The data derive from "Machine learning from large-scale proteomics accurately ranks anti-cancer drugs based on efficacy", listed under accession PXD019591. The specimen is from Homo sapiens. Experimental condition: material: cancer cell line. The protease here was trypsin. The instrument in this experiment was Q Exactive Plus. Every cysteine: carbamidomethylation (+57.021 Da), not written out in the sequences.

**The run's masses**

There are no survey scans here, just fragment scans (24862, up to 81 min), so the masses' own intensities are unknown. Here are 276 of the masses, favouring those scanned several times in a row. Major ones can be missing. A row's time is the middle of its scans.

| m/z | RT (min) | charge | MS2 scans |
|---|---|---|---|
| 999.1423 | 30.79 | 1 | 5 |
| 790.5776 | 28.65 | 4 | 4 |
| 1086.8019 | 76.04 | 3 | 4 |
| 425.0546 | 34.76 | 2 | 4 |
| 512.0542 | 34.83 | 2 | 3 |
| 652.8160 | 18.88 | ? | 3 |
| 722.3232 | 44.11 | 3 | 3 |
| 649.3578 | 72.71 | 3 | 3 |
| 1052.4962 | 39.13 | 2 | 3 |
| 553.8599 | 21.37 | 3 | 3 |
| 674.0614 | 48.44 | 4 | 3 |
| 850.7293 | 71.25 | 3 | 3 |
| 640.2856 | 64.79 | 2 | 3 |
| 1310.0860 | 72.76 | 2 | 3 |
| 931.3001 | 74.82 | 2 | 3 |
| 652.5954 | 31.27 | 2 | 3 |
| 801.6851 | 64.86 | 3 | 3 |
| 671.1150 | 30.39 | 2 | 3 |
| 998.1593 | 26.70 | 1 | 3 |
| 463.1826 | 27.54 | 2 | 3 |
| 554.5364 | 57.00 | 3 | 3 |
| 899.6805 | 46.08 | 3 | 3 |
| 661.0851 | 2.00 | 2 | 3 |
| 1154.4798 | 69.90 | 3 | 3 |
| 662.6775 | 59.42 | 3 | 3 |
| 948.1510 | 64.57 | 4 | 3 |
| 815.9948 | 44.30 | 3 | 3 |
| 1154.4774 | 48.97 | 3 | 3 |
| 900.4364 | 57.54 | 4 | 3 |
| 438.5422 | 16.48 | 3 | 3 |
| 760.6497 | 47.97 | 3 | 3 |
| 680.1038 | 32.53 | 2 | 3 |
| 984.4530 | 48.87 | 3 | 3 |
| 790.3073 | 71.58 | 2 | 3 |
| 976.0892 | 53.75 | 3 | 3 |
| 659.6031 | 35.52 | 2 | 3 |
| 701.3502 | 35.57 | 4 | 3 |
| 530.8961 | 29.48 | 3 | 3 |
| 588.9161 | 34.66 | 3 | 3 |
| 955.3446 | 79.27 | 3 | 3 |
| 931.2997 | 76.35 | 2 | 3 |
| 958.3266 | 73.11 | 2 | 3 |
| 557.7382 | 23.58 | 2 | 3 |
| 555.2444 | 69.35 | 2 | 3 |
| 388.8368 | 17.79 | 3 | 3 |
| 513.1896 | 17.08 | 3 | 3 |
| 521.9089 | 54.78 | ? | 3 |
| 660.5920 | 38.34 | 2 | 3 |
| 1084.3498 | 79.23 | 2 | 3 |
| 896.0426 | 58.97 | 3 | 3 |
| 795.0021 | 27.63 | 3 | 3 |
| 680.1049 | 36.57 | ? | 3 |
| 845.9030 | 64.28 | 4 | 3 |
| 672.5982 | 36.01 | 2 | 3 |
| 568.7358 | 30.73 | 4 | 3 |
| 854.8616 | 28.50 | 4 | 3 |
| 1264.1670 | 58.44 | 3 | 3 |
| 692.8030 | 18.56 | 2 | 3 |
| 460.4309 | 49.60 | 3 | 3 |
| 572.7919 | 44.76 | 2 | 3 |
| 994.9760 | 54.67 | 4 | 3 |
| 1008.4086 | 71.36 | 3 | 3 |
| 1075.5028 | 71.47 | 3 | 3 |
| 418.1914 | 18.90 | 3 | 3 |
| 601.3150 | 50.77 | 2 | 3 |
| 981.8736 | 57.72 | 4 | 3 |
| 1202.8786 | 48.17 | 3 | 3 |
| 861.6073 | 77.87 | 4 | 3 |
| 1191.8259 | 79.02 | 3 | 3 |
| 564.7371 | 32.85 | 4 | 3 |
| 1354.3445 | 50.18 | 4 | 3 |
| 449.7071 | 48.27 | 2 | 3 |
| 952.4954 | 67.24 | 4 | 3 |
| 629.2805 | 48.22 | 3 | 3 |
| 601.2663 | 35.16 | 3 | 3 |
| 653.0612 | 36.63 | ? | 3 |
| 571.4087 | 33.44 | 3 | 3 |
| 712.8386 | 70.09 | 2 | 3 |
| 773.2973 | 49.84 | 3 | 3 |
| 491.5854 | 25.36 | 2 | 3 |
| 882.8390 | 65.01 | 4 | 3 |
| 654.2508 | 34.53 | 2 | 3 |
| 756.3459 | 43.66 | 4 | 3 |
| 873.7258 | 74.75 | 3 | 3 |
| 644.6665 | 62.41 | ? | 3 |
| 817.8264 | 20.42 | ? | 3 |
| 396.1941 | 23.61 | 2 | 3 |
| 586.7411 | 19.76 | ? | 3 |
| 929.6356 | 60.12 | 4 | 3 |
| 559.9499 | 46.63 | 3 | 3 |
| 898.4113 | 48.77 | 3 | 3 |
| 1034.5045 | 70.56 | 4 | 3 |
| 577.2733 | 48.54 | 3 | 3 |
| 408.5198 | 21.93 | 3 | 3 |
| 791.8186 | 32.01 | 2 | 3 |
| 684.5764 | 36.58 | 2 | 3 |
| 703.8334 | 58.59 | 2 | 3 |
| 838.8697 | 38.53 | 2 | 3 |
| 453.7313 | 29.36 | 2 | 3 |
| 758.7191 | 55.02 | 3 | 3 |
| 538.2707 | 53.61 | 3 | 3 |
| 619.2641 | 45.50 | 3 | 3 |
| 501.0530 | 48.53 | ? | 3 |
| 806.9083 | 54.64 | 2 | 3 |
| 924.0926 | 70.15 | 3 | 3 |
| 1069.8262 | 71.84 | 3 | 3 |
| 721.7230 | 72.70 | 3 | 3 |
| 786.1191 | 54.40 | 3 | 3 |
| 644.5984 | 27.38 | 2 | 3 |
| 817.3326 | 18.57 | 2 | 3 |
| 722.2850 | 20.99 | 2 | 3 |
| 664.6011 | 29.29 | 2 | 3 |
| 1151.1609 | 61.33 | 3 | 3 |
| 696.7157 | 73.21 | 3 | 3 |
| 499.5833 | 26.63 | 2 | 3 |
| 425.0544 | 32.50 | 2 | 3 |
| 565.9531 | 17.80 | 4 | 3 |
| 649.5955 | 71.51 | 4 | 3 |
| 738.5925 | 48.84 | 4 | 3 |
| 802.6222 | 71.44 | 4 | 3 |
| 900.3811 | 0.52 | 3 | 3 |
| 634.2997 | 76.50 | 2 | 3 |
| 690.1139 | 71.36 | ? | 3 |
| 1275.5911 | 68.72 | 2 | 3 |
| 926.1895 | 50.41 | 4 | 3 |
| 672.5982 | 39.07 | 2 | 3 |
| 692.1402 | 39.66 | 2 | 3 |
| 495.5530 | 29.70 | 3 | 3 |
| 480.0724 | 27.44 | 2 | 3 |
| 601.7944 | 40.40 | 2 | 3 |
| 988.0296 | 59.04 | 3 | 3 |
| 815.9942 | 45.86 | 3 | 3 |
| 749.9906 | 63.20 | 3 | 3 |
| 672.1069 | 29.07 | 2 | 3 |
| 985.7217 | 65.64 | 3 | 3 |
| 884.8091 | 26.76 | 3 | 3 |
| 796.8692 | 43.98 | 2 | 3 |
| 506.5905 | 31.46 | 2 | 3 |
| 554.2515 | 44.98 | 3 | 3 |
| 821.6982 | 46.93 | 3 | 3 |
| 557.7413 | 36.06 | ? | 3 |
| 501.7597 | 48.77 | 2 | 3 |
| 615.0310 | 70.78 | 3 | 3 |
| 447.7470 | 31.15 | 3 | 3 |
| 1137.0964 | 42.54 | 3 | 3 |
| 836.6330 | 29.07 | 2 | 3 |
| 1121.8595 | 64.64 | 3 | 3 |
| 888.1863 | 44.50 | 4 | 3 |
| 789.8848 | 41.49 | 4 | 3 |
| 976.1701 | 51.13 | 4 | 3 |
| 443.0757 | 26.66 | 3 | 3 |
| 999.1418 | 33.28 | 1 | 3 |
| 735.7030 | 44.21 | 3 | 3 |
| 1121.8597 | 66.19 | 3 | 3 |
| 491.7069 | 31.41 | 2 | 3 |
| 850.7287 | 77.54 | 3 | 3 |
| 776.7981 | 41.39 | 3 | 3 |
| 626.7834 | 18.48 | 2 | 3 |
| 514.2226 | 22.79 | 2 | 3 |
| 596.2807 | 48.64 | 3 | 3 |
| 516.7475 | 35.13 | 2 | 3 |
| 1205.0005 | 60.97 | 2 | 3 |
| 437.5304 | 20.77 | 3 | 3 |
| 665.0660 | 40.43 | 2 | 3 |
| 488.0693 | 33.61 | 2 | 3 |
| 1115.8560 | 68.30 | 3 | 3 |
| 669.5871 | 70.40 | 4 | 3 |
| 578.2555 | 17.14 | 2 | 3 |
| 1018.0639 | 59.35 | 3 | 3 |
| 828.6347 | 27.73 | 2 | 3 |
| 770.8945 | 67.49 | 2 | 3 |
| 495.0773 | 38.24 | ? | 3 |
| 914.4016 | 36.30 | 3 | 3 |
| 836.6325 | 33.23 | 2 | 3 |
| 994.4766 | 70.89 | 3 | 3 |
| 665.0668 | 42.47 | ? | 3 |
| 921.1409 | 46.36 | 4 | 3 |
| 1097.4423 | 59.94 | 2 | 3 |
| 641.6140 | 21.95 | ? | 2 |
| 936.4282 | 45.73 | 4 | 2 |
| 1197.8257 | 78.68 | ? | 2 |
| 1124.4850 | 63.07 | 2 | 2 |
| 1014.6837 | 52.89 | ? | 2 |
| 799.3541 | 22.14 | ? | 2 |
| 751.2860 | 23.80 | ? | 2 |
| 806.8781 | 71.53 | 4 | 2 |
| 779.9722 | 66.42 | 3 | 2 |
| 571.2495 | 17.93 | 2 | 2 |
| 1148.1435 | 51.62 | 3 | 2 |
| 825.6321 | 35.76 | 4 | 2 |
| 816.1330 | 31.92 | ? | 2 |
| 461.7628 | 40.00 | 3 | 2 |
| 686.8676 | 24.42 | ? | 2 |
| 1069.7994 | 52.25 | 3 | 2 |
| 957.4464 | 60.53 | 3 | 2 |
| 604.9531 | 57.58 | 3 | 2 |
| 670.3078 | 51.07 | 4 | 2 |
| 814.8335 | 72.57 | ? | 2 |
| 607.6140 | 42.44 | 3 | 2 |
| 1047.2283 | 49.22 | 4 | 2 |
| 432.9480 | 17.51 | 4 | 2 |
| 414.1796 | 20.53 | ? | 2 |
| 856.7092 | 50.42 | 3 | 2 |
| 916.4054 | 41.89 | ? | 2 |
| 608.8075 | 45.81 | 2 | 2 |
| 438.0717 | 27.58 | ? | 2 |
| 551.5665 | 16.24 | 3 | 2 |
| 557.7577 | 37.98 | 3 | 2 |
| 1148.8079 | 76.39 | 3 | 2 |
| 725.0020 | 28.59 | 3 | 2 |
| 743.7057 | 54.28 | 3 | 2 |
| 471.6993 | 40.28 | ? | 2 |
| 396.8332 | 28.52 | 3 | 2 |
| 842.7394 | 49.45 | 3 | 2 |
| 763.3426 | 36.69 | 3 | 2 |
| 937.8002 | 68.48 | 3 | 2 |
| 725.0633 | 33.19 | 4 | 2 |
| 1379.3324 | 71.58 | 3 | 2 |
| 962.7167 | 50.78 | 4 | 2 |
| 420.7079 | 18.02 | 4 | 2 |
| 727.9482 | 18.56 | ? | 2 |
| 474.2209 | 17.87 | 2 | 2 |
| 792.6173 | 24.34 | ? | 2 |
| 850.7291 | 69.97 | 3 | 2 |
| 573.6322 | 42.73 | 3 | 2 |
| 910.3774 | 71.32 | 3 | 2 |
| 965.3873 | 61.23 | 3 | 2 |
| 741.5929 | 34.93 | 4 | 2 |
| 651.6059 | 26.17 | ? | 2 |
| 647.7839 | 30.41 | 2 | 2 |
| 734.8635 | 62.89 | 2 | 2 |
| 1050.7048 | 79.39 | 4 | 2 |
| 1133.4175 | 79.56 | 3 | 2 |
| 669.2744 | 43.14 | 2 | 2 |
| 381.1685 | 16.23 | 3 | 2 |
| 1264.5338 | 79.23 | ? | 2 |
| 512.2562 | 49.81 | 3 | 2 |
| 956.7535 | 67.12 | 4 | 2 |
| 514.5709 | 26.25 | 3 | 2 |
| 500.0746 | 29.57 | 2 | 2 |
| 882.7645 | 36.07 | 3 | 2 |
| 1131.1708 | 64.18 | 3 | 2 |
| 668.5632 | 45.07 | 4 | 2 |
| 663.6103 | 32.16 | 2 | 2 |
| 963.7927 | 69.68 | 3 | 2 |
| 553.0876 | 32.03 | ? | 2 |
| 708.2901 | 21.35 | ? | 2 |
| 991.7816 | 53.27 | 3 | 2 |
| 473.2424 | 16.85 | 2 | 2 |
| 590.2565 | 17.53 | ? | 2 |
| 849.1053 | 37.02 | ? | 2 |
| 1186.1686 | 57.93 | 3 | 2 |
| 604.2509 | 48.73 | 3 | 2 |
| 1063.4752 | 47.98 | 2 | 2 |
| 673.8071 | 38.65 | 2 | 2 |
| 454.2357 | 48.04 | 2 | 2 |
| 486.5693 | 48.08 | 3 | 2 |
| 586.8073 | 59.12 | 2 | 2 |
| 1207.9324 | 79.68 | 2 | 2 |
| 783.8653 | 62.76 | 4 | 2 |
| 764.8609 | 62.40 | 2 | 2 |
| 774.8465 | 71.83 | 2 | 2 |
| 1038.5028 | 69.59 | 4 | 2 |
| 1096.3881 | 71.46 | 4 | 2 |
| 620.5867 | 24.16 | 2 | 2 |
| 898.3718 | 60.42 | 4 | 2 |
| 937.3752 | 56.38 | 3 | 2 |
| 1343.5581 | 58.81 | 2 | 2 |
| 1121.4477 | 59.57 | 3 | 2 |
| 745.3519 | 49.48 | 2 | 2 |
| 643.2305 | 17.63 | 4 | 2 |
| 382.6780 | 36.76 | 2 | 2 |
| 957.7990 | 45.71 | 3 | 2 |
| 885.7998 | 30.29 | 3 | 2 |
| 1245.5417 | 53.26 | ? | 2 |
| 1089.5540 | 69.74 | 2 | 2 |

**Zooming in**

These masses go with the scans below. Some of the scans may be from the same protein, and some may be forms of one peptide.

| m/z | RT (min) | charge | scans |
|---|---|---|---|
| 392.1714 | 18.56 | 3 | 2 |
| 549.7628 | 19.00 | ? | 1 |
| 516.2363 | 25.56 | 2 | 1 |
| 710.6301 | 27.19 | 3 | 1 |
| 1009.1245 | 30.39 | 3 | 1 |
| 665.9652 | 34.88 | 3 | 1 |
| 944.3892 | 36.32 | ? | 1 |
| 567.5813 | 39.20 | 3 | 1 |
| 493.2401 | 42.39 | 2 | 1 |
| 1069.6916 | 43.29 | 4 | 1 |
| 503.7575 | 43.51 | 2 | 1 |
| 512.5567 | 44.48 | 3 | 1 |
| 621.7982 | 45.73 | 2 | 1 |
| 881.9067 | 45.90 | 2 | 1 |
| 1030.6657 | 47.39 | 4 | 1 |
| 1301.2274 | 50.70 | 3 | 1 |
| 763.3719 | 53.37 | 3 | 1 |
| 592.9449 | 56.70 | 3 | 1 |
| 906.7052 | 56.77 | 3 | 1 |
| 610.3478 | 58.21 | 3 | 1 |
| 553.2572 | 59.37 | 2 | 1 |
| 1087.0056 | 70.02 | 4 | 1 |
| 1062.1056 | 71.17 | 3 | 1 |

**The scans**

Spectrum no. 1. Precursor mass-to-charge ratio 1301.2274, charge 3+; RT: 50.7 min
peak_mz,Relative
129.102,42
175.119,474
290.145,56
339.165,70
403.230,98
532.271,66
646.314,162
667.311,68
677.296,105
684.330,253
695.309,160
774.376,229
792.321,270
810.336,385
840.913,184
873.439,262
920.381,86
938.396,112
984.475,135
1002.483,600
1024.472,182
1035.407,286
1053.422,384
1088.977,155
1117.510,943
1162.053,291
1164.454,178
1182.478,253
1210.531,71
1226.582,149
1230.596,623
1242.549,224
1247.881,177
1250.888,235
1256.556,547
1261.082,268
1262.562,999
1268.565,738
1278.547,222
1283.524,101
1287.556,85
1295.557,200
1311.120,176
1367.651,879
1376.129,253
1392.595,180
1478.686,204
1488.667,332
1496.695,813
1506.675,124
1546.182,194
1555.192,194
Top candidate: ELNSNHDGADETS(ph)EKEQQEAIEHIDEVQNEIDR - very likely
Interpreted peaks: 1117.510 y9 | 1367.651 y11 | 1496.695 y12 | 1268.565 precursor-H3PO4^3 | 1230.596 y10 | 1002.483 y8 | 175.119 y1 | 810.336 b7 | 1053.422 b10 | 1162.053 y19^2 | 1035.407 b10-H2O | 792.321 b7-H2O | 1261.082 y21-H3PO4^2 | 873.439 y7 | 1376.129 y23-H3PO4^2 | 684.330 y11^2 | 774.376 y6 | 1478.686 y12-H2O | 1295.557 precursor-NH3^3 | 1555.192 y27-H3PO4^2 | 840.913 y14^2 | 1164.454 b11-H2O | 646.314 y5 | 695.309 b6 | 1226.582 y20^2 | 984.475 y8-H2O | 938.396 b9 | 677.296 b6-H2O | 403.230 y3 | 920.381 b9-H2O | 1287.556 b23-H3PO4^2 | 339.165 b3-H2O | 667.311 a6 | 532.271 y4 | 290.145 y2

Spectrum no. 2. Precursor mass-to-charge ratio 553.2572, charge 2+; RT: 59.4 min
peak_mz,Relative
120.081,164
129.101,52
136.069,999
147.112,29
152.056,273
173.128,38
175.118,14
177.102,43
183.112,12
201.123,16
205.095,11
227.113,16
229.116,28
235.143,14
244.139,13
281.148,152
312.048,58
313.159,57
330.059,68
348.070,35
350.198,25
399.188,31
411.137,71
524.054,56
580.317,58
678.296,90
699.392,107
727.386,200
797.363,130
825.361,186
Top candidate: SRS(ph)PLGFYV - near certain
Interpreted peaks: 727.386 b7-H3PO4 | 825.361 b7 | 120.081 F immonium | 281.148 y2 | 797.363 a7 | 678.296 b6 | 411.137 b3 | 580.317 b6-H3PO4 | 313.159 b3-H3PO4 | 227.113 b2-NH3 | 244.139 b2

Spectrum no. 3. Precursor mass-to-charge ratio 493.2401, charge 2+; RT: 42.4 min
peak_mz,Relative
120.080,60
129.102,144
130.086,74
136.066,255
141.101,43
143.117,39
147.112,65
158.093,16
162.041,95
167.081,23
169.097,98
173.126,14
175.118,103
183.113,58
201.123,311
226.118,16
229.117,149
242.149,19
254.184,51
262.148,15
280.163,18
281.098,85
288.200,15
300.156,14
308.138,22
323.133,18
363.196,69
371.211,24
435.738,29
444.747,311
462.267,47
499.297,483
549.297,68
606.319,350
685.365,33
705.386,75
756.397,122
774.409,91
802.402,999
Top candidate: LS(ph)VGSVTSR - near certain
Interpreted peaks: 606.319 y6 | 175.118 y1 | 774.409 y8-H3PO4 | 705.386 y7 | 363.196 y3 | 549.297 y5 | 183.113 b2-H3PO4 | 462.267 y4 | 158.093 y1-NH3 | 262.148 y2

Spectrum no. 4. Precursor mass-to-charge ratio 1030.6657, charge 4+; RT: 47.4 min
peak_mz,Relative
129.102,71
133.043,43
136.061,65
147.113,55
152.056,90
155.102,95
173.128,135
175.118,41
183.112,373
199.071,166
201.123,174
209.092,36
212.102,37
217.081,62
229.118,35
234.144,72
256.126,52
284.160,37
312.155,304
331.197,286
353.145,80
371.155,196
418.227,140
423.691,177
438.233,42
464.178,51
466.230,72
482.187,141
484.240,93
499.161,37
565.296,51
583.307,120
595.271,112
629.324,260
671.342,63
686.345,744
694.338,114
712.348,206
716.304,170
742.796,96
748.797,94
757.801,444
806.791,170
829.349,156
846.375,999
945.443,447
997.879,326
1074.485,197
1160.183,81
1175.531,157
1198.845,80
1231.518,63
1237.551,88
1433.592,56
Top candidate: LSEPGTDLVEPS(ph)PKHT(ph)PNTS(ph)DNEGSDTEVCGPNSPSK - long shot; or LSEPGT(ph)DLVEPS(ph)PKHT(ph)PNTSDNEGSDTEVCGPNSPSK - long shot; or LSEPGTDLVEPS(ph)PKHT(ph)PNTSDNEGS(ph)DTEVCGPNSPSK - long shot; or LS(ph)EPGTDLVEPS(ph)PKHT(ph)PNTSDNEGSDTEVCGPNSPSK - long shot
These differ only in where the modification sits.
Interpreted peaks under the best match: 846.375 y8 | 686.345 y7 | 945.443 y9 | 183.112 b2-H2O | 312.155 b3-H2O | 331.197 y3 | 629.324 y6 | 1074.485 y10 | 371.155 int SEPG | 423.691 y8^2 | 201.123 b2 | 199.071 int SE-H2O | 1175.531 y11 | 829.349 y8-NH3 | 418.227 y4 | 173.128 a2 | 583.307 int PGTDLV | 484.240 b5 | 466.230 b5-H2O | 234.144 y2 | 129.102 y1-H2O | 217.081 int SE | 147.113 y1 | 256.126 int PGT | 133.043 C(cam) immonium | 212.102 int PN | 229.118 int DL

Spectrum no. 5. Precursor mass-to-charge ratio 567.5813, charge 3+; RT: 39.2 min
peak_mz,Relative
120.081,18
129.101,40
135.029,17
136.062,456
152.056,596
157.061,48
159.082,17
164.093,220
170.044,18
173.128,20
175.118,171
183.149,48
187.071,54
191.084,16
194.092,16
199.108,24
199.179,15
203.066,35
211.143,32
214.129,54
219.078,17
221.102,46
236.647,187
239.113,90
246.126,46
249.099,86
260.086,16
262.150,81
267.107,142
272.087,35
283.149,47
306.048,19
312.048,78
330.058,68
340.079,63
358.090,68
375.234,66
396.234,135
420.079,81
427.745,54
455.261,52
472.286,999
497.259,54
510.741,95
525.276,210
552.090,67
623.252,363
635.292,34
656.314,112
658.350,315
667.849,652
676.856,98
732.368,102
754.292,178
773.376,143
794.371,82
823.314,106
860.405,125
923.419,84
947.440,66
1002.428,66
Top candidate: RGS(ph)LEMSSDGEPLSR - near certain
Interpreted peaks: 472.286 y4 | 623.252 b5 | 658.350 y6 | 525.276 b5-H3PO4 | 236.647 y4^2 | 754.292 b6 | 175.118 y1 | 773.376 y7 | 396.234 b4-H3PO4 | 860.405 y8 | 656.314 b6-H3PO4 | 823.314 b7-H2O | 262.150 y2 | 375.234 y3 | 1002.428 b10-H3PO4 | 947.440 y9 | 214.129 b2 | 187.071 int GE | 455.261 y4-NH3 | 183.149 int PL-CO | 283.149 b3-H3PO4 | 203.066 int SD | 211.143 int PL | 219.078 int MS | 191.084 int MS-CO | 260.086 int SDG

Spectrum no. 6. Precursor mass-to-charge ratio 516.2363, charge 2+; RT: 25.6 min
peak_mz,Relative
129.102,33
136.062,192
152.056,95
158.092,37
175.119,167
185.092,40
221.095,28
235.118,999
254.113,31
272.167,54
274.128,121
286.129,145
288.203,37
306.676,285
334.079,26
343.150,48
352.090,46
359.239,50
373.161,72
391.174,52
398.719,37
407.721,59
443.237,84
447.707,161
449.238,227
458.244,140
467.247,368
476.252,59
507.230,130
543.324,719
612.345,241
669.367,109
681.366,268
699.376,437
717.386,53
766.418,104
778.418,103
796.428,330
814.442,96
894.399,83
Top candidate: HPSS(ph)PSALR - near certain
Interpreted peaks: 235.118 b2 | 543.324 y5 | 699.376 y7-H3PO4 | 467.247 precursor-H3PO4^2 | 796.428 y8-H3PO4 | 306.676 y6-H3PO4^2 | 612.345 y6-H3PO4 | 175.119 y1 | 447.707 y8^2 | 507.230 precursor-H2O^2 | 894.399 y8 | 272.167 y5^2 | 391.174 b4-H3PO4 | 359.239 y3 | 352.090 int PSS(ph) | 185.092 int PS | 288.203 y2 | 398.719 y8-H3PO4^2 | 158.092 y1-NH3 | 334.079 int PSS(ph)-H2O

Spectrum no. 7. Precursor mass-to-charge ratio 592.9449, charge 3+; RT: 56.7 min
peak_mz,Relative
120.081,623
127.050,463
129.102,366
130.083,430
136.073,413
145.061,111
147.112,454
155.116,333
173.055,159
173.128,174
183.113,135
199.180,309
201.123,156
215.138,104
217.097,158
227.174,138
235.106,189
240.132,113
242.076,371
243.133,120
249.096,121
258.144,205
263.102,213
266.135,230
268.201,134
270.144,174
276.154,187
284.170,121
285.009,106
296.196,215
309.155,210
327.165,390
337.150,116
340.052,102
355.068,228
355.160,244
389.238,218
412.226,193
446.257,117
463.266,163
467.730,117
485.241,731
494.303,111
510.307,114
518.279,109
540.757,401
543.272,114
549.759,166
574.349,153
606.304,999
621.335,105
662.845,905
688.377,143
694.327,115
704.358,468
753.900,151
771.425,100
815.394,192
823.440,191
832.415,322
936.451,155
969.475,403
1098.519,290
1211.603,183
Top candidate: GDS(ph)LILEHQWELEK - near certain
Interpreted peaks: 606.304 y9^2 | 662.845 y10^2 | 485.241 y7^2 | 704.358 y5 | 147.112 y1 | 969.475 y7 | 540.757 y8-H2O^2 | 242.076 b3-H3PO4 | 129.102 y1-H2O | 832.415 y6 | 199.180 int LI-CO | 1098.519 y8 | 355.160 b4-H3PO4 | 389.238 y3 | 258.144 y2-H2O | 815.394 y6-NH3 | 276.154 y2 | 1211.603 y9 | 549.759 y8^2 | 173.055 b2 | 753.900 y12-H3PO4^2 | 227.174 int LI | 243.133 int LE | 145.061 a2 | 518.279 y4 | 215.138 int LE-CO | 340.052 b3

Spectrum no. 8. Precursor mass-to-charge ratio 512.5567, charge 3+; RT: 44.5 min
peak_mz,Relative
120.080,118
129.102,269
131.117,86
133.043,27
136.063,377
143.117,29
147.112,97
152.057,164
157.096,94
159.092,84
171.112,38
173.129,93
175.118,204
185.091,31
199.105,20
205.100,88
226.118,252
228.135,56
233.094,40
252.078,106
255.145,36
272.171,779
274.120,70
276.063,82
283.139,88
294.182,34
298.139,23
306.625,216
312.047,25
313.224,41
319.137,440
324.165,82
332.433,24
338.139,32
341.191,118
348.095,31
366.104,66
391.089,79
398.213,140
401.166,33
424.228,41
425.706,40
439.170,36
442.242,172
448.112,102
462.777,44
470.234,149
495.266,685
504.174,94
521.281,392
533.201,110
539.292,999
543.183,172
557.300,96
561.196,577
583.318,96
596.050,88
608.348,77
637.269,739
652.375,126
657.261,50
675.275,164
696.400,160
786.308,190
Top candidate: LCDDGPQLPTS(ph)PR - near certain
Interpreted peaks: 539.292 y5-H3PO4 | 272.171 y2 | 637.269 y5 | 561.196 b5 | 319.137 y5^2 | 226.118 int PQ | 175.118 y1 | 786.308 b7 | 442.242 y4-H3PO4 | 543.183 b5-H2O | 652.375 y6-H3PO4 | 341.191 y3-H3PO4 | 533.201 a5 | 448.112 int CDDG | 504.174 b4 | 283.139 int GPQ | 276.063 int CD | 391.089 int CDD | 274.120 b2 | 366.104 int PTS(ph) | 255.145 y2-NH3 | 439.170 y3 | 348.095 int PTS(ph)-H2O | 133.043 C(cam) immonium

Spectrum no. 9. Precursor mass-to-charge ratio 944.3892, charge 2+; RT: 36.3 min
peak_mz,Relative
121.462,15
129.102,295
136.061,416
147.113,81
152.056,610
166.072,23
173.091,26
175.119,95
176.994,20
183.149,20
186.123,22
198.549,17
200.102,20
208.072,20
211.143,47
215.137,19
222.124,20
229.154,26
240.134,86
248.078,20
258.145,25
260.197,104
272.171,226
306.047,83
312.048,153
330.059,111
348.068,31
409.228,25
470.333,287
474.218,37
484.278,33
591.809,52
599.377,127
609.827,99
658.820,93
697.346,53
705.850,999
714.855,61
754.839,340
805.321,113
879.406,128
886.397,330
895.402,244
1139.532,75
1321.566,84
Top candidate: KESESEDSS(ph)DDEPLIK - toss-up; or KESESEDS(ph)SDDEPLIK - toss-up
These differ only in where the modification sits.
Interpreted peaks under the best match: 129.102 y1-H2O | 470.333 y4 | 895.402 precursor-H3PO4^2 | 599.377 y5 | 805.321 b7 | 260.197 y2 | 240.134 b2-H2O | 147.113 y1 | 474.218 b4 | 258.145 b2

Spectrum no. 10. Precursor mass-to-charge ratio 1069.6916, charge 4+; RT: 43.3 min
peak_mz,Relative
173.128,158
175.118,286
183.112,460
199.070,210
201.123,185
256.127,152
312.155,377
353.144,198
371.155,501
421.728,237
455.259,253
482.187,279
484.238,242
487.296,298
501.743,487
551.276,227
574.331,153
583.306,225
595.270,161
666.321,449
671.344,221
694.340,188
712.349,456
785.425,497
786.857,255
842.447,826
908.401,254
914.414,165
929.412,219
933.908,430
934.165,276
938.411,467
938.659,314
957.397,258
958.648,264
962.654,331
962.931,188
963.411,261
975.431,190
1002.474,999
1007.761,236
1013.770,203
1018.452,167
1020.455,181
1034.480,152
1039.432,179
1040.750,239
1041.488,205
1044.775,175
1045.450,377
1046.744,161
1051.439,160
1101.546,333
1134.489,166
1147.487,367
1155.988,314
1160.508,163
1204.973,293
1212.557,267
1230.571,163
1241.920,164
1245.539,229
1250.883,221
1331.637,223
Top candidate: LSEPGTDLVEPS(ph)PKHT(ph)PNTSDNEGS(ph)DTEVCGPNSPSKR - long shot; or LS(ph)EPGTDLVEPS(ph)PKHTPNTSDNEGS(ph)DTEVCGPNSPSKR - long shot; or LSEPGTDLVEPS(ph)PKHTPNTS(ph)DNEGS(ph)DTEVCGPNSPSKR - long shot; or LSEPGT(ph)DLVEPS(ph)PKHTPNTSDNEGS(ph)DTEVCGPNSPSKR - long shot
These differ only in where the modification sits.
Interpreted peaks under the best match: 1002.474 y9 | 842.447 y8 | 371.155 int SEPG | 785.425 y7 | 501.743 y9^2 | 183.112 b2-H2O | 666.321 y12^2 | 312.155 b3-H2O | 1101.546 y10 | 487.296 y4 | 175.118 y1 | 786.857 y15-H3PO4^2 | 908.401 y17-H3PO4^2 | 484.238 b5 | 421.728 y8^2 | 551.276 y10^2 | 583.306 int PGTDLV | 1331.637 y12 | 671.344 y6-NH3 | 201.123 b2 | 173.128 a2 | 574.331 y5 | 256.127 int PGT

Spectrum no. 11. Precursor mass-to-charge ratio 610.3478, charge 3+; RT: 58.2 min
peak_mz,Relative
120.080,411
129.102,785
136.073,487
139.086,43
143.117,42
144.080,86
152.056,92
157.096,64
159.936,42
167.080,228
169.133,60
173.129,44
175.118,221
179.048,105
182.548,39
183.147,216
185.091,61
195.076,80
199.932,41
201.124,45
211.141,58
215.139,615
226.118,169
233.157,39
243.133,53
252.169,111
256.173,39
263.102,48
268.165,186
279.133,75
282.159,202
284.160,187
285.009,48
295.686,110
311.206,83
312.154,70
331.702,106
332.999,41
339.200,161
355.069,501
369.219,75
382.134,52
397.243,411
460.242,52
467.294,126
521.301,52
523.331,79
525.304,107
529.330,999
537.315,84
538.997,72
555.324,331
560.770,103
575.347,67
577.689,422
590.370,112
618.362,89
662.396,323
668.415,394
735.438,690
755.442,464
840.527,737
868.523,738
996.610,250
Top candidate: RVPTTLSIKPLGAIS(ph)PV - near certain
Interpreted peaks: 868.523 b8 | 840.527 a8 | 735.438 y8-H3PO4 | 215.139 y2 | 755.442 b7 | 577.689 precursor-H3PO4^3 | 397.243 y4-H3PO4 | 120.080 b2-NH3^2 | 668.415 b6 | 555.324 b5 | 996.610 b9 | 284.160 y3-H3PO4 | 268.165 int PLG | 339.200 int PLGA | 525.304 y6-H3PO4 | 537.315 b5-H2O | 369.219 b7-H2O^2 | 382.134 y3 | 201.124 int LS | 173.129 int LS-CO | 256.173 b2

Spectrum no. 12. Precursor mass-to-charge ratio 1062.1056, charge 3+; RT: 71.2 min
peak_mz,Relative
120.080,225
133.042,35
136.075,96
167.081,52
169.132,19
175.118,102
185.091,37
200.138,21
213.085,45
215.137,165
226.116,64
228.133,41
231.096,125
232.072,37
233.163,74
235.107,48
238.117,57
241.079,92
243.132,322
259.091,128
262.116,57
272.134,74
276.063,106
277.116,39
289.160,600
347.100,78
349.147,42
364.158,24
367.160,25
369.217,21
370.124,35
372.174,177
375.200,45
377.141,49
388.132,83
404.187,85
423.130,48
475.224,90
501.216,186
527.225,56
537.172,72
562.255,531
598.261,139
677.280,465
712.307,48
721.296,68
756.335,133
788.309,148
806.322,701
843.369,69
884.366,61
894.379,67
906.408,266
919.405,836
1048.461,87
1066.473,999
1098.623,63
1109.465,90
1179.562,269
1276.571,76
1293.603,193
Top candidate: LEEEPSASS(ph)PQYACDFNLFLEDSADNR - very likely; or LEEEPSASSPQY(ph)ACDFNLFLEDSADNR - long shot
These differ only in where the modification sits.
Interpreted peaks under the best match: 1066.473 y9 | 919.405 y8 | 806.322 y7 | 289.160 y2 | 562.255 y5 | 677.280 y6 | 243.132 b2 | 1179.562 y10 | 120.080 F immonium | 1293.603 y11 | 501.216 b4 | 372.174 b3 | 215.137 a2 | 788.309 y7-H2O | 756.335 b7 | 259.091 int EE | 231.096 int EE-CO | 276.063 int CD | 175.118 y1 | 136.075 Y immonium | 241.079 int EE-H2O | 475.224 y4 | 1048.461 y9-H2O | 404.187 y3 | 388.132 int EEE | 347.100 int ACD | 1276.571 y11-NH3 | 272.134 y2-NH3 | 537.172 int CDFN | 843.369 b8 | 226.116 int PQ | 262.116 int FN | 238.117 y4^2 | 167.081 int PS-H2O | 377.141 int DFN | 235.107 int YA | 423.130 int CDF | 375.200 int FNL | 228.133 int NL | 232.072 int AC | 185.091 int PS | 370.124 int EEE-H2O | 133.042 C(cam) immonium | 200.138 int NL-CO

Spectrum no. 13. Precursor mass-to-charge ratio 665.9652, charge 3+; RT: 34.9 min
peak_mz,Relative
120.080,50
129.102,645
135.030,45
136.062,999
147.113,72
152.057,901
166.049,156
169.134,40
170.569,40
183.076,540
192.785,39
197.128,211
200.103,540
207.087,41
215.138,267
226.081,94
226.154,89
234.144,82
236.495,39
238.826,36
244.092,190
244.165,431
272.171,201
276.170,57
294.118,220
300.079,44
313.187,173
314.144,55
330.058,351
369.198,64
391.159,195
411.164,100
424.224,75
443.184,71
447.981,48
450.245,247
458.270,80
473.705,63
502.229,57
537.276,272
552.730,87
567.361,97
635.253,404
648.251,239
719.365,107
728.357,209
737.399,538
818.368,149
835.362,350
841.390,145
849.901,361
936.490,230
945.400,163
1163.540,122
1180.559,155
Top candidate: AQNEFKDEAQSLSHS(ph)PK - near certain
Interpreted peaks: 129.102 y1-H2O | 200.103 b2 | 183.076 b2-NH3 | 737.399 y7-H3PO4 | 244.165 y2 | 635.253 y5 | 849.901 y15-H3PO4^2 | 835.362 y7 | 537.276 y5-H3PO4 | 450.245 y4-H3PO4 | 936.490 y9-H3PO4 | 728.357 y13-H3PO4^2 | 391.159 int NEF | 244.092 int NE | 313.187 y3-H3PO4 | 945.400 b8-NH3 | 1180.559 y11-H3PO4 | 411.164 y3 | 226.081 int NE-H2O | 226.154 y2-H2O | 147.113 y1 | 443.184 b4 | 369.198 y7-H3PO4^2 | 473.705 y8-NH3^2 | 276.170 int FK | 314.144 b3 | 120.080 F immonium

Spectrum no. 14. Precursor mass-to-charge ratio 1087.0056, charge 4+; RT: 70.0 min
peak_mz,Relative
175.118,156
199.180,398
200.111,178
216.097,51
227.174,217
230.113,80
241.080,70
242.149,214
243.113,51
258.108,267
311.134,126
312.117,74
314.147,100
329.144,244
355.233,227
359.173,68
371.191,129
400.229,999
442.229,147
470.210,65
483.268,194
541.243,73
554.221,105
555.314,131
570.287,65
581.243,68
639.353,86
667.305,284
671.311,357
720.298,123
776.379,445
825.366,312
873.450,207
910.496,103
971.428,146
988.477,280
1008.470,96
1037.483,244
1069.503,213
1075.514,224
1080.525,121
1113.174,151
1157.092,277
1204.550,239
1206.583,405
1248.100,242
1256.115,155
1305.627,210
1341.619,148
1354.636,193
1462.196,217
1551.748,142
Top candidate: ILQEAQNLMALTNVDT(ph)PLKGGLNT(ph)PLHESDFSGVT(ph)PQR - toss-up; or ILQEAQNLMALT(ph)NVDTPLKGGLNT(ph)PLHESDFSGVT(ph)PQR - long shot; or ILQEAQNLMALT(ph)NVDT(ph)PLKGGLNTPLHESDFSGVT(ph)PQR - long shot
These differ only in where the modification sits.
Interpreted peaks under the best match: 400.229 y3 | 776.379 y14-H3PO4^2 | 1206.583 y22-H3PO4^2 | 199.180 a2 | 671.311 y12-H3PO4^2 | 825.366 y14^2 | 988.477 y9-H3PO4 | 258.108 int QE | 329.144 int QEA | 1204.550 y11-H3PO4 | 355.233 b3 | 1075.514 y10-H3PO4 | 227.174 b2 | 242.149 int LQ | 873.450 y8-H3PO4 | 483.268 y4-H3PO4 | 175.118 y1 | 1341.619 y12-H3PO4 | 442.229 int LQEA | 971.428 y8 | 1551.748 y14-H3PO4 | 555.314 b5 | 371.191 int LQE | 311.134 int QEA-H2O | 720.298 y12^2 | 910.496 b8 | 314.147 int AQN | 639.353 y6-H3PO4 | 230.113 int QE-CO | 359.173 int NLM | 581.243 y4 | 216.097 int TN

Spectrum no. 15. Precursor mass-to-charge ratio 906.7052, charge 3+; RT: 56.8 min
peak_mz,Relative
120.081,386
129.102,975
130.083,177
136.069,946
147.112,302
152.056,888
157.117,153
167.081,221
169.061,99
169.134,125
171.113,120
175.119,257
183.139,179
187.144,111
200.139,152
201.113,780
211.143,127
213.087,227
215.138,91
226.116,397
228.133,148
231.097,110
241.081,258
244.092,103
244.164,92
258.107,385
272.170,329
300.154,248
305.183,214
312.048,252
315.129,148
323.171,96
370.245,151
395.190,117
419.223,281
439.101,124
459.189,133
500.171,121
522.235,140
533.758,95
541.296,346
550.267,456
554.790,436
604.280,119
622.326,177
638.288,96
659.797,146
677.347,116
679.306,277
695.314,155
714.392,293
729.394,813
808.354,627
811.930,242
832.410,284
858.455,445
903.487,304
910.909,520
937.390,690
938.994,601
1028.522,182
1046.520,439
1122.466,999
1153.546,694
Top candidate: KLQQFS(ph)PLS(ph)DYEGQEEEMNGTK - toss-up; or KLQQFS(ph)PLSDY(ph)EGQEEEMNGTK - long shot
These differ only in where the modification sits.
Interpreted peaks under the best match: 1122.466 y10 | 129.102 y1-H2O | 201.113 y4-H2O^2 | 937.390 y8 | 808.354 y7 | 550.267 y5 | 120.081 F immonium | 147.112 y1 | 714.392 b6-H3PO4 | 419.223 y4 | 679.306 y6 | 305.183 y3 | 370.245 b3 | 315.129 int EGQ

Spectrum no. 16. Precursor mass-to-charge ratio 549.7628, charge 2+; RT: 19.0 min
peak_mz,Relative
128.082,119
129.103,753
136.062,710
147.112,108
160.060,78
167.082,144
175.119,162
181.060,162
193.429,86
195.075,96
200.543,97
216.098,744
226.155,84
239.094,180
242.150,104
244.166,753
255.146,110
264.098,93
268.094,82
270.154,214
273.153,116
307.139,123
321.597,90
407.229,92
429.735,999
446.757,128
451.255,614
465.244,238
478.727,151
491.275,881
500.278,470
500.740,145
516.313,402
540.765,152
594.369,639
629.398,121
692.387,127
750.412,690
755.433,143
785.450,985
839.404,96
Top candidate: SQSS(ph)LSGKPK - toss-up; or SQS(ph)SLSGKPK - long shot
These differ only in where the modification sits.
Interpreted peaks under the best match: 785.450 y8-H3PO4 | 129.103 y1-H2O | 244.166 y2 | 216.098 b2 | 516.313 y5 | 629.398 y6 | 147.112 y1 | 226.155 y2-H2O

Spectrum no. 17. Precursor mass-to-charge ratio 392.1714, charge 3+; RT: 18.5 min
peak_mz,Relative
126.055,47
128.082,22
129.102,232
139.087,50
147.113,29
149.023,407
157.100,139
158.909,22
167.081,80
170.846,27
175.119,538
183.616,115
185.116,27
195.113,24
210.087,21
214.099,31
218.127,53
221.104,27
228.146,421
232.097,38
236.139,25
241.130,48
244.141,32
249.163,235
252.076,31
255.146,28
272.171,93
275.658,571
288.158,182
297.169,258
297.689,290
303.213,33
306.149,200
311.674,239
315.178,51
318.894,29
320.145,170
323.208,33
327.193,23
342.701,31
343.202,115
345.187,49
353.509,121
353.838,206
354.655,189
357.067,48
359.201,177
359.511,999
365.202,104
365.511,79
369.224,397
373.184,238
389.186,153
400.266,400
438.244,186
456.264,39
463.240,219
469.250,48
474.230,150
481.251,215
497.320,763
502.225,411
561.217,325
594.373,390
Top candidate: RSEEHS(ph)PPR - near certain
Interpreted peaks: 359.511 precursor-H3PO4^3 | 175.119 y1 | 502.225 b4 | 369.224 y3 | 373.184 b3 | 354.655 b6-H3PO4^2 | 438.244 y4-H3PO4 | 288.158 y5-H3PO4^2 | 320.145 b5^2 | 474.230 a4 | 272.171 y2 | 345.187 a3 | 244.141 b2 | 255.146 y2-NH3 | 185.116 y3^2

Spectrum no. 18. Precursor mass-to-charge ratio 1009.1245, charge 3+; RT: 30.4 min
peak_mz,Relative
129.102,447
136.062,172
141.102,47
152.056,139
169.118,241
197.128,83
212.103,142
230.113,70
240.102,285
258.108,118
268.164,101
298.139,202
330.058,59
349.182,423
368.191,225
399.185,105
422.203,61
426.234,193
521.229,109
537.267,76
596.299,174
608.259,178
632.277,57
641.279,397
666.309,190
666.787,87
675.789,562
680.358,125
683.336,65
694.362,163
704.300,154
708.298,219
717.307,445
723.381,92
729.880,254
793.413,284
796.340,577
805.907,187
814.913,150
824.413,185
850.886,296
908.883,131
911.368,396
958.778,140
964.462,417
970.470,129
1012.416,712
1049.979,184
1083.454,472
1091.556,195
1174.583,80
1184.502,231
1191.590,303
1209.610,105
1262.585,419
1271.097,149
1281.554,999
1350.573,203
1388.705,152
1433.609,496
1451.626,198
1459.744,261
Top candidate: QEKPAEKPAETPVATS(ph)PTATDSTSGDSSR - likely; or QEKPAEKPAET(ph)PVATSPTATDSTSGDSSR - long shot
These differ only in where the modification sits.
Interpreted peaks under the best match: 1281.554 y13 | 1012.416 y10 | 796.340 y8 | 675.789 y14-H3PO4^2 | 1083.454 y11 | 349.182 y3 | 641.279 y13^2 | 911.368 y9 | 1191.590 b11-H2O | 793.413 b7-H2O | 1459.744 b14-NH3 | 729.880 b14-H2O^2 | 1184.502 y12 | 368.191 b3-H2O | 1350.573 y14-H3PO4 | 298.139 int PAE | 1451.626 y15-H3PO4 | 426.234 int EKPA | 666.309 b6-NH3 | 608.259 y6 | 596.299 b11-H2O^2 | 694.362 b13-H2O^2 | 1388.705 b13-NH3 | 908.883 y18^2 | 258.108 b2 | 521.229 y5 | 399.185 int PAET | 1209.610 b11 | 268.164 int PVA | 197.128 int PV | 537.267 b5-NH3 | 230.113 a2 | 683.336 b6 | 632.277 y13-H2O^2

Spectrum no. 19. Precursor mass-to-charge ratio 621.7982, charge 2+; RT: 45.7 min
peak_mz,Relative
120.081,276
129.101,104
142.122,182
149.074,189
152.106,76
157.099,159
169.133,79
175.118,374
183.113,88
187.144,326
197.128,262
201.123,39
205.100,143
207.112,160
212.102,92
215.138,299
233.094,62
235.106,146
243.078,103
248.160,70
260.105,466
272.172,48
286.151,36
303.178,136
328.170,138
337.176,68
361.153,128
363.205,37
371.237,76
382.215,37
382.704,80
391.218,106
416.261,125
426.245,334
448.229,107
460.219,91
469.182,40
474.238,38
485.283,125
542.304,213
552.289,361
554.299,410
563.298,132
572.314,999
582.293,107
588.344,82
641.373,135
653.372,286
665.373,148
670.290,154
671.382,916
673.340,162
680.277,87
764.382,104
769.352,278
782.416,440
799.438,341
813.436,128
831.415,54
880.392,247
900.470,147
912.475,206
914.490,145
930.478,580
Top candidate: LTMQVSS(ph)LQR - very likely; or LTMQVS(ph)SLQR - long shot
These differ only in where the modification sits.
Interpreted peaks under the best match: 572.314 y5-H3PO4 | 671.382 y6-H3PO4 | 930.478 y8-H3PO4 | 260.105 int MQ | 175.118 y1 | 799.438 y7-H3PO4 | 187.144 a2 | 215.138 b2 | 769.352 y6 | 197.128 b2-H2O | 880.392 y7-NH3 | 670.290 y5 | 205.100 int TM-CO | 328.170 b3-H2O | 303.178 y2 | 361.153 int TMQ | 416.261 y3 | 485.283 y4-H3PO4 | 460.219 int TMQV | 233.094 int TM | 474.238 b4 | 286.151 y2-NH3

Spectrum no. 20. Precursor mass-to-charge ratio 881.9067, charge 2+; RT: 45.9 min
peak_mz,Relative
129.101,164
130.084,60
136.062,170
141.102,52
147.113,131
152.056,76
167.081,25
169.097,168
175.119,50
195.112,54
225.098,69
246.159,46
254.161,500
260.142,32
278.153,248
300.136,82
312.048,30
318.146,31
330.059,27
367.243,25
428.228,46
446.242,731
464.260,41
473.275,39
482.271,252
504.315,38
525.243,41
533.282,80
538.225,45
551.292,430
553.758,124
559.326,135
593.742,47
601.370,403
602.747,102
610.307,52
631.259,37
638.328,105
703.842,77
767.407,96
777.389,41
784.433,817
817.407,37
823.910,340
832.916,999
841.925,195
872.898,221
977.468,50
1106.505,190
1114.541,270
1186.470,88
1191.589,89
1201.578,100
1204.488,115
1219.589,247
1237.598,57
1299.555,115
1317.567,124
Top candidate: RPLDS(ph)PEAEELPAMK - near certain
Interpreted peaks: 832.916 precursor-H3PO4^2 | 446.242 y4 | 254.161 b2 | 551.292 b5-H3PO4 | 1114.541 y10 | 482.271 b4 | 278.153 y2 | 1219.589 b11-H3PO4 | 872.898 precursor-H2O^2 | 1106.505 b10-H3PO4 | 169.097 int PA | 129.101 y1-H2O | 559.326 y5 | 147.113 y1 | 553.758 b10-H3PO4^2 | 1317.567 b11 | 1204.488 b10 | 1299.555 b11-H2O | 602.747 b10^2 | 1186.470 b10-H2O | 300.136 int PAM | 130.084 y1-NH3 | 141.102 int PA-CO | 977.468 b9-H3PO4 | 593.742 b10-H2O^2 | 428.228 y4-H2O | 538.225 b9^2 | 464.260 b4-H2O | 777.389 b7-H3PO4 | 631.259 b5-H2O | 817.407 y7 | 260.142 y2-H2O | 367.243 b3

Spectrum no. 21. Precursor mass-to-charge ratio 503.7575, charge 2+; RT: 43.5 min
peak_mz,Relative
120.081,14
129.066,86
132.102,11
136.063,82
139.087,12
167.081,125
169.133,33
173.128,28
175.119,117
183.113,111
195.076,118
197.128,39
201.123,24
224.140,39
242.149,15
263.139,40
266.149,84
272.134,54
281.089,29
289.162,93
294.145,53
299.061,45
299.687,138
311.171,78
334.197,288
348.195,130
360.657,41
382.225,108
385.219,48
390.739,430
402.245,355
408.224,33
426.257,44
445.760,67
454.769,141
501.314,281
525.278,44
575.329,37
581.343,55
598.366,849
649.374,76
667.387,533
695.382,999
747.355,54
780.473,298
Top candidate: GAIS(ph)PVLNR - near certain
Interpreted peaks: 598.366 y5 | 667.387 y6-H3PO4 | 390.739 y7-H3PO4^2 | 402.245 y3 | 780.473 y7-H3PO4 | 334.197 y6-H3PO4^2 | 501.314 y4 | 454.769 precursor-H3PO4^2 | 299.687 y5^2 | 175.119 y1 | 289.162 y2 | 129.066 b2 | 311.171 b4-H3PO4 | 581.343 y5-NH3 | 272.134 y2-NH3 | 747.355 y6-H2O | 385.219 y3-NH3 | 426.257 y8-H3PO4^2 | 224.140 b3-H2O | 197.128 int PV | 169.133 int PV-CO | 408.224 b5-H3PO4 | 281.089 int IS(ph) | 242.149 b3

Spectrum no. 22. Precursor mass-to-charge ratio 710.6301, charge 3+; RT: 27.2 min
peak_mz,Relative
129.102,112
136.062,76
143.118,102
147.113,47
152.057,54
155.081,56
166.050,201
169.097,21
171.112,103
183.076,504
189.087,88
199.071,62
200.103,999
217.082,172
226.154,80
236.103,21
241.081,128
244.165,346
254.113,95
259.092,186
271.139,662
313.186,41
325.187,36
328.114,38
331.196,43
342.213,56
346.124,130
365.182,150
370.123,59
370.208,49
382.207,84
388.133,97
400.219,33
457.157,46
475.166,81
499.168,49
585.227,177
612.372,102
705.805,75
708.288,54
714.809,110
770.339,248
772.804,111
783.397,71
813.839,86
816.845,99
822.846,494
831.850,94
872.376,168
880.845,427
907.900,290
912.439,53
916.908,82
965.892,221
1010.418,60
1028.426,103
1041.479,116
Top candidate: AQAVSEEEEEEEGKSSS(ph)PK - toss-up; or AQAVSEEEEEEEGKSS(ph)SPK - long shot; or AQAVSEEEEEEEGKS(ph)SSPK - long shot
These differ only in where the modification sits.
Interpreted peaks under the best match: 200.103 b2 | 271.139 b3 | 183.076 b2-NH3 | 880.845 y15^2 | 244.165 y2 | 770.339 y7 | 965.892 y17^2 | 259.092 int EE | 585.227 y5 | 217.082 int SE | 346.124 int SEE | 241.081 int EE-H2O | 129.102 y1-H2O | 772.804 y13^2 | 171.112 int AV | 1028.426 y9 | 143.118 int AV-CO | 816.845 b15^2 | 388.133 int EEE | 254.113 b3-NH3 | 831.850 y15-H3PO4^2 | 189.087 int SE-CO | 916.908 y17-H3PO4^2 | 475.166 int SEEE | 226.154 y2-H2O | 199.071 int SE-H2O | 1010.418 y9-H2O | 370.123 int EEE-H2O | 342.213 a4 | 708.288 y12^2 | 370.208 b4 | 147.113 y1 | 313.186 y3-H3PO4 | 328.114 int SEE-H2O | 400.219 y4-H3PO4

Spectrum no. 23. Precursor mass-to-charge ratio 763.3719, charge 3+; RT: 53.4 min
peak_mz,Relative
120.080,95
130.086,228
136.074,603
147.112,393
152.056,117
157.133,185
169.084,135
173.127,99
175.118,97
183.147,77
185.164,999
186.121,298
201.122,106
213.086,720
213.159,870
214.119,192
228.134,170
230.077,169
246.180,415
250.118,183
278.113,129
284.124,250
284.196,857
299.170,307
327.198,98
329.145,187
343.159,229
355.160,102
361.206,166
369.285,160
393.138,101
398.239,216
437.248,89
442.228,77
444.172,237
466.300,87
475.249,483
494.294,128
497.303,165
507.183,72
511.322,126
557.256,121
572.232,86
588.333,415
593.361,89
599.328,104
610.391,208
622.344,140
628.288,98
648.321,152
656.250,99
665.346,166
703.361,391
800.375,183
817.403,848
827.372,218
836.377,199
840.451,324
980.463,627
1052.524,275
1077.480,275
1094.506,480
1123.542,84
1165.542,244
Top candidate: VIAINVDDPDAANYNDINDVK - near certain
Interpreted peaks: 185.164 a2 | 213.159 b2 | 284.196 b3 | 817.403 y7 | 213.086 int DP | 980.463 y8 | 136.074 Y immonium | 475.249 y4 | 1094.506 y9 | 588.333 y5 | 246.180 y2 | 147.112 y1 | 703.361 y6 | 840.451 b8 | 299.170 int AIN | 186.121 int NV-CO | 1077.480 y9-NH3 | 1052.524 b10 | 284.124 int PDA | 1165.542 y10 | 444.172 int NVDD | 343.159 int NDI | 130.086 y1-NH3 | 398.239 int AINV | 610.391 b6 | 214.119 int NV | 329.145 int NVD | 800.375 y7-NH3 | 250.118 int NY-CO | 228.134 int IN | 230.077 int ND | 361.206 y3 | 278.113 int NY | 494.294 b5-NH3 | 511.322 b5 | 355.160 int PDAA | 393.138 int YND | 593.361 b6-NH3 | 442.228 int INVD | 507.183 int NYND

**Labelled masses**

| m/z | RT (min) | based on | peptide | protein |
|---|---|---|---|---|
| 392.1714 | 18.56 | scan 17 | RSEEHS(ph)PPR | RBM12B |
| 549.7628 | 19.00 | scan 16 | SQSS(ph)LSGKPK (site uncertain) | BLTP3B |
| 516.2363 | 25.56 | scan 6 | HPSS(ph)PSALR | SORBS3 |
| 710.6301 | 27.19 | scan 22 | AQAVSEEEEEEEGKSSS(ph)PK (site uncertain) | DDX24 |
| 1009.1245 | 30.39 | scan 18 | QEKPAEKPAETPVATS(ph)PTATDSTSGDSSR (site uncertain) | RAD23B |
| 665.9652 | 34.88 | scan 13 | AQNEFKDEAQSLSHS(ph)PK | PDZD8 |
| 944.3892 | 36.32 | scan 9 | KESESEDSS(ph)DDEPLIK (site uncertain) | DEK |
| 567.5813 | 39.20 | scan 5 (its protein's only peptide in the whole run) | RGS(ph)LEMSSDGEPLSR | AEBP2 (rests on one peptide) |
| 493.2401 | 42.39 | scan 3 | LS(ph)VGSVTSR | TAF9 |
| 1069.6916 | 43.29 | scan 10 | LSEPGTDLVEPS(ph)PKHT(ph)PNTSDNEGS(ph)DTEVCGPNSPSKR (only a guess) | PDZD8, if the peptide is right |
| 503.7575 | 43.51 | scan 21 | GAIS(ph)PVLNR | PDZD8 |
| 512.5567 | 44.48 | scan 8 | LCDDGPQLPTS(ph)PR | SORBS3 |
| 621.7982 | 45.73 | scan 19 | LTMQVSS(ph)LQR (site uncertain) | DEK |
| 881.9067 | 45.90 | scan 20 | RPLDS(ph)PEAEELPAMK | TAF3 |
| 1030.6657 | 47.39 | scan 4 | LSEPGTDLVEPS(ph)PKHT(ph)PNTS(ph)DNEGSDTEVCGPNSPSK (only a guess) | PDZD8, if the peptide is right |
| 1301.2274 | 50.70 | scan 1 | ELNSNHDGADETS(ph)EKEQQEAIEHIDEVQNEIDR | a variant or close relative of SET |
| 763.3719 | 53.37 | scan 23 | VIAINVDDPDAANYNDINDVK | PPA1 |
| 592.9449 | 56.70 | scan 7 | GDS(ph)LILEHQWELEK | KIF1B |
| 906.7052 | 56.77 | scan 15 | KLQQFS(ph)PLS(ph)DYEGQEEEMNGTK (site uncertain) | TASOR |
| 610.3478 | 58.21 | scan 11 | RVPTTLSIKPLGAIS(ph)PV | PDZD8 |
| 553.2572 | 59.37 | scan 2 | SRS(ph)PLGFYV | RBM12B |
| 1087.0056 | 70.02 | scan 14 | ILQEAQNLMALTNVDT(ph)PLKGGLNT(ph)PLHESDFSGVT(ph)PQR (only a guess) | CDC5L, if the peptide is right |
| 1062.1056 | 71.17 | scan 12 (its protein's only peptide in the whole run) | LEEEPSASS(ph)PQYACDFNLFLEDSADNR (site uncertain) | ERCC6L (rests on one peptide) |

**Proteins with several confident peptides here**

- Scans 2 and 17: 2 peptides of RNA-binding protein 12B (RBM12B, Q8IXT5). These scans cover residues 249-257 and 278-286 of its 1001 residues.
- Scans 6 and 8: 2 peptides of Vinexin (SORBS3, O60504). These scans cover residues 520-532 and 542-550 of its 671 residues.
- Scans 9 and 19: 2 peptides of Protein DEK (DEK, P35659). These scans cover residues 66-75 and 299-314 of its 375 residues.
- Scans 11, 13 and 21: 3 peptides of PDZ domain-containing protein 8 (PDZD8, Q8NEN9). These scans cover residues 507-543 of its 1154 residues. Scans 4 and 10 may belong here too.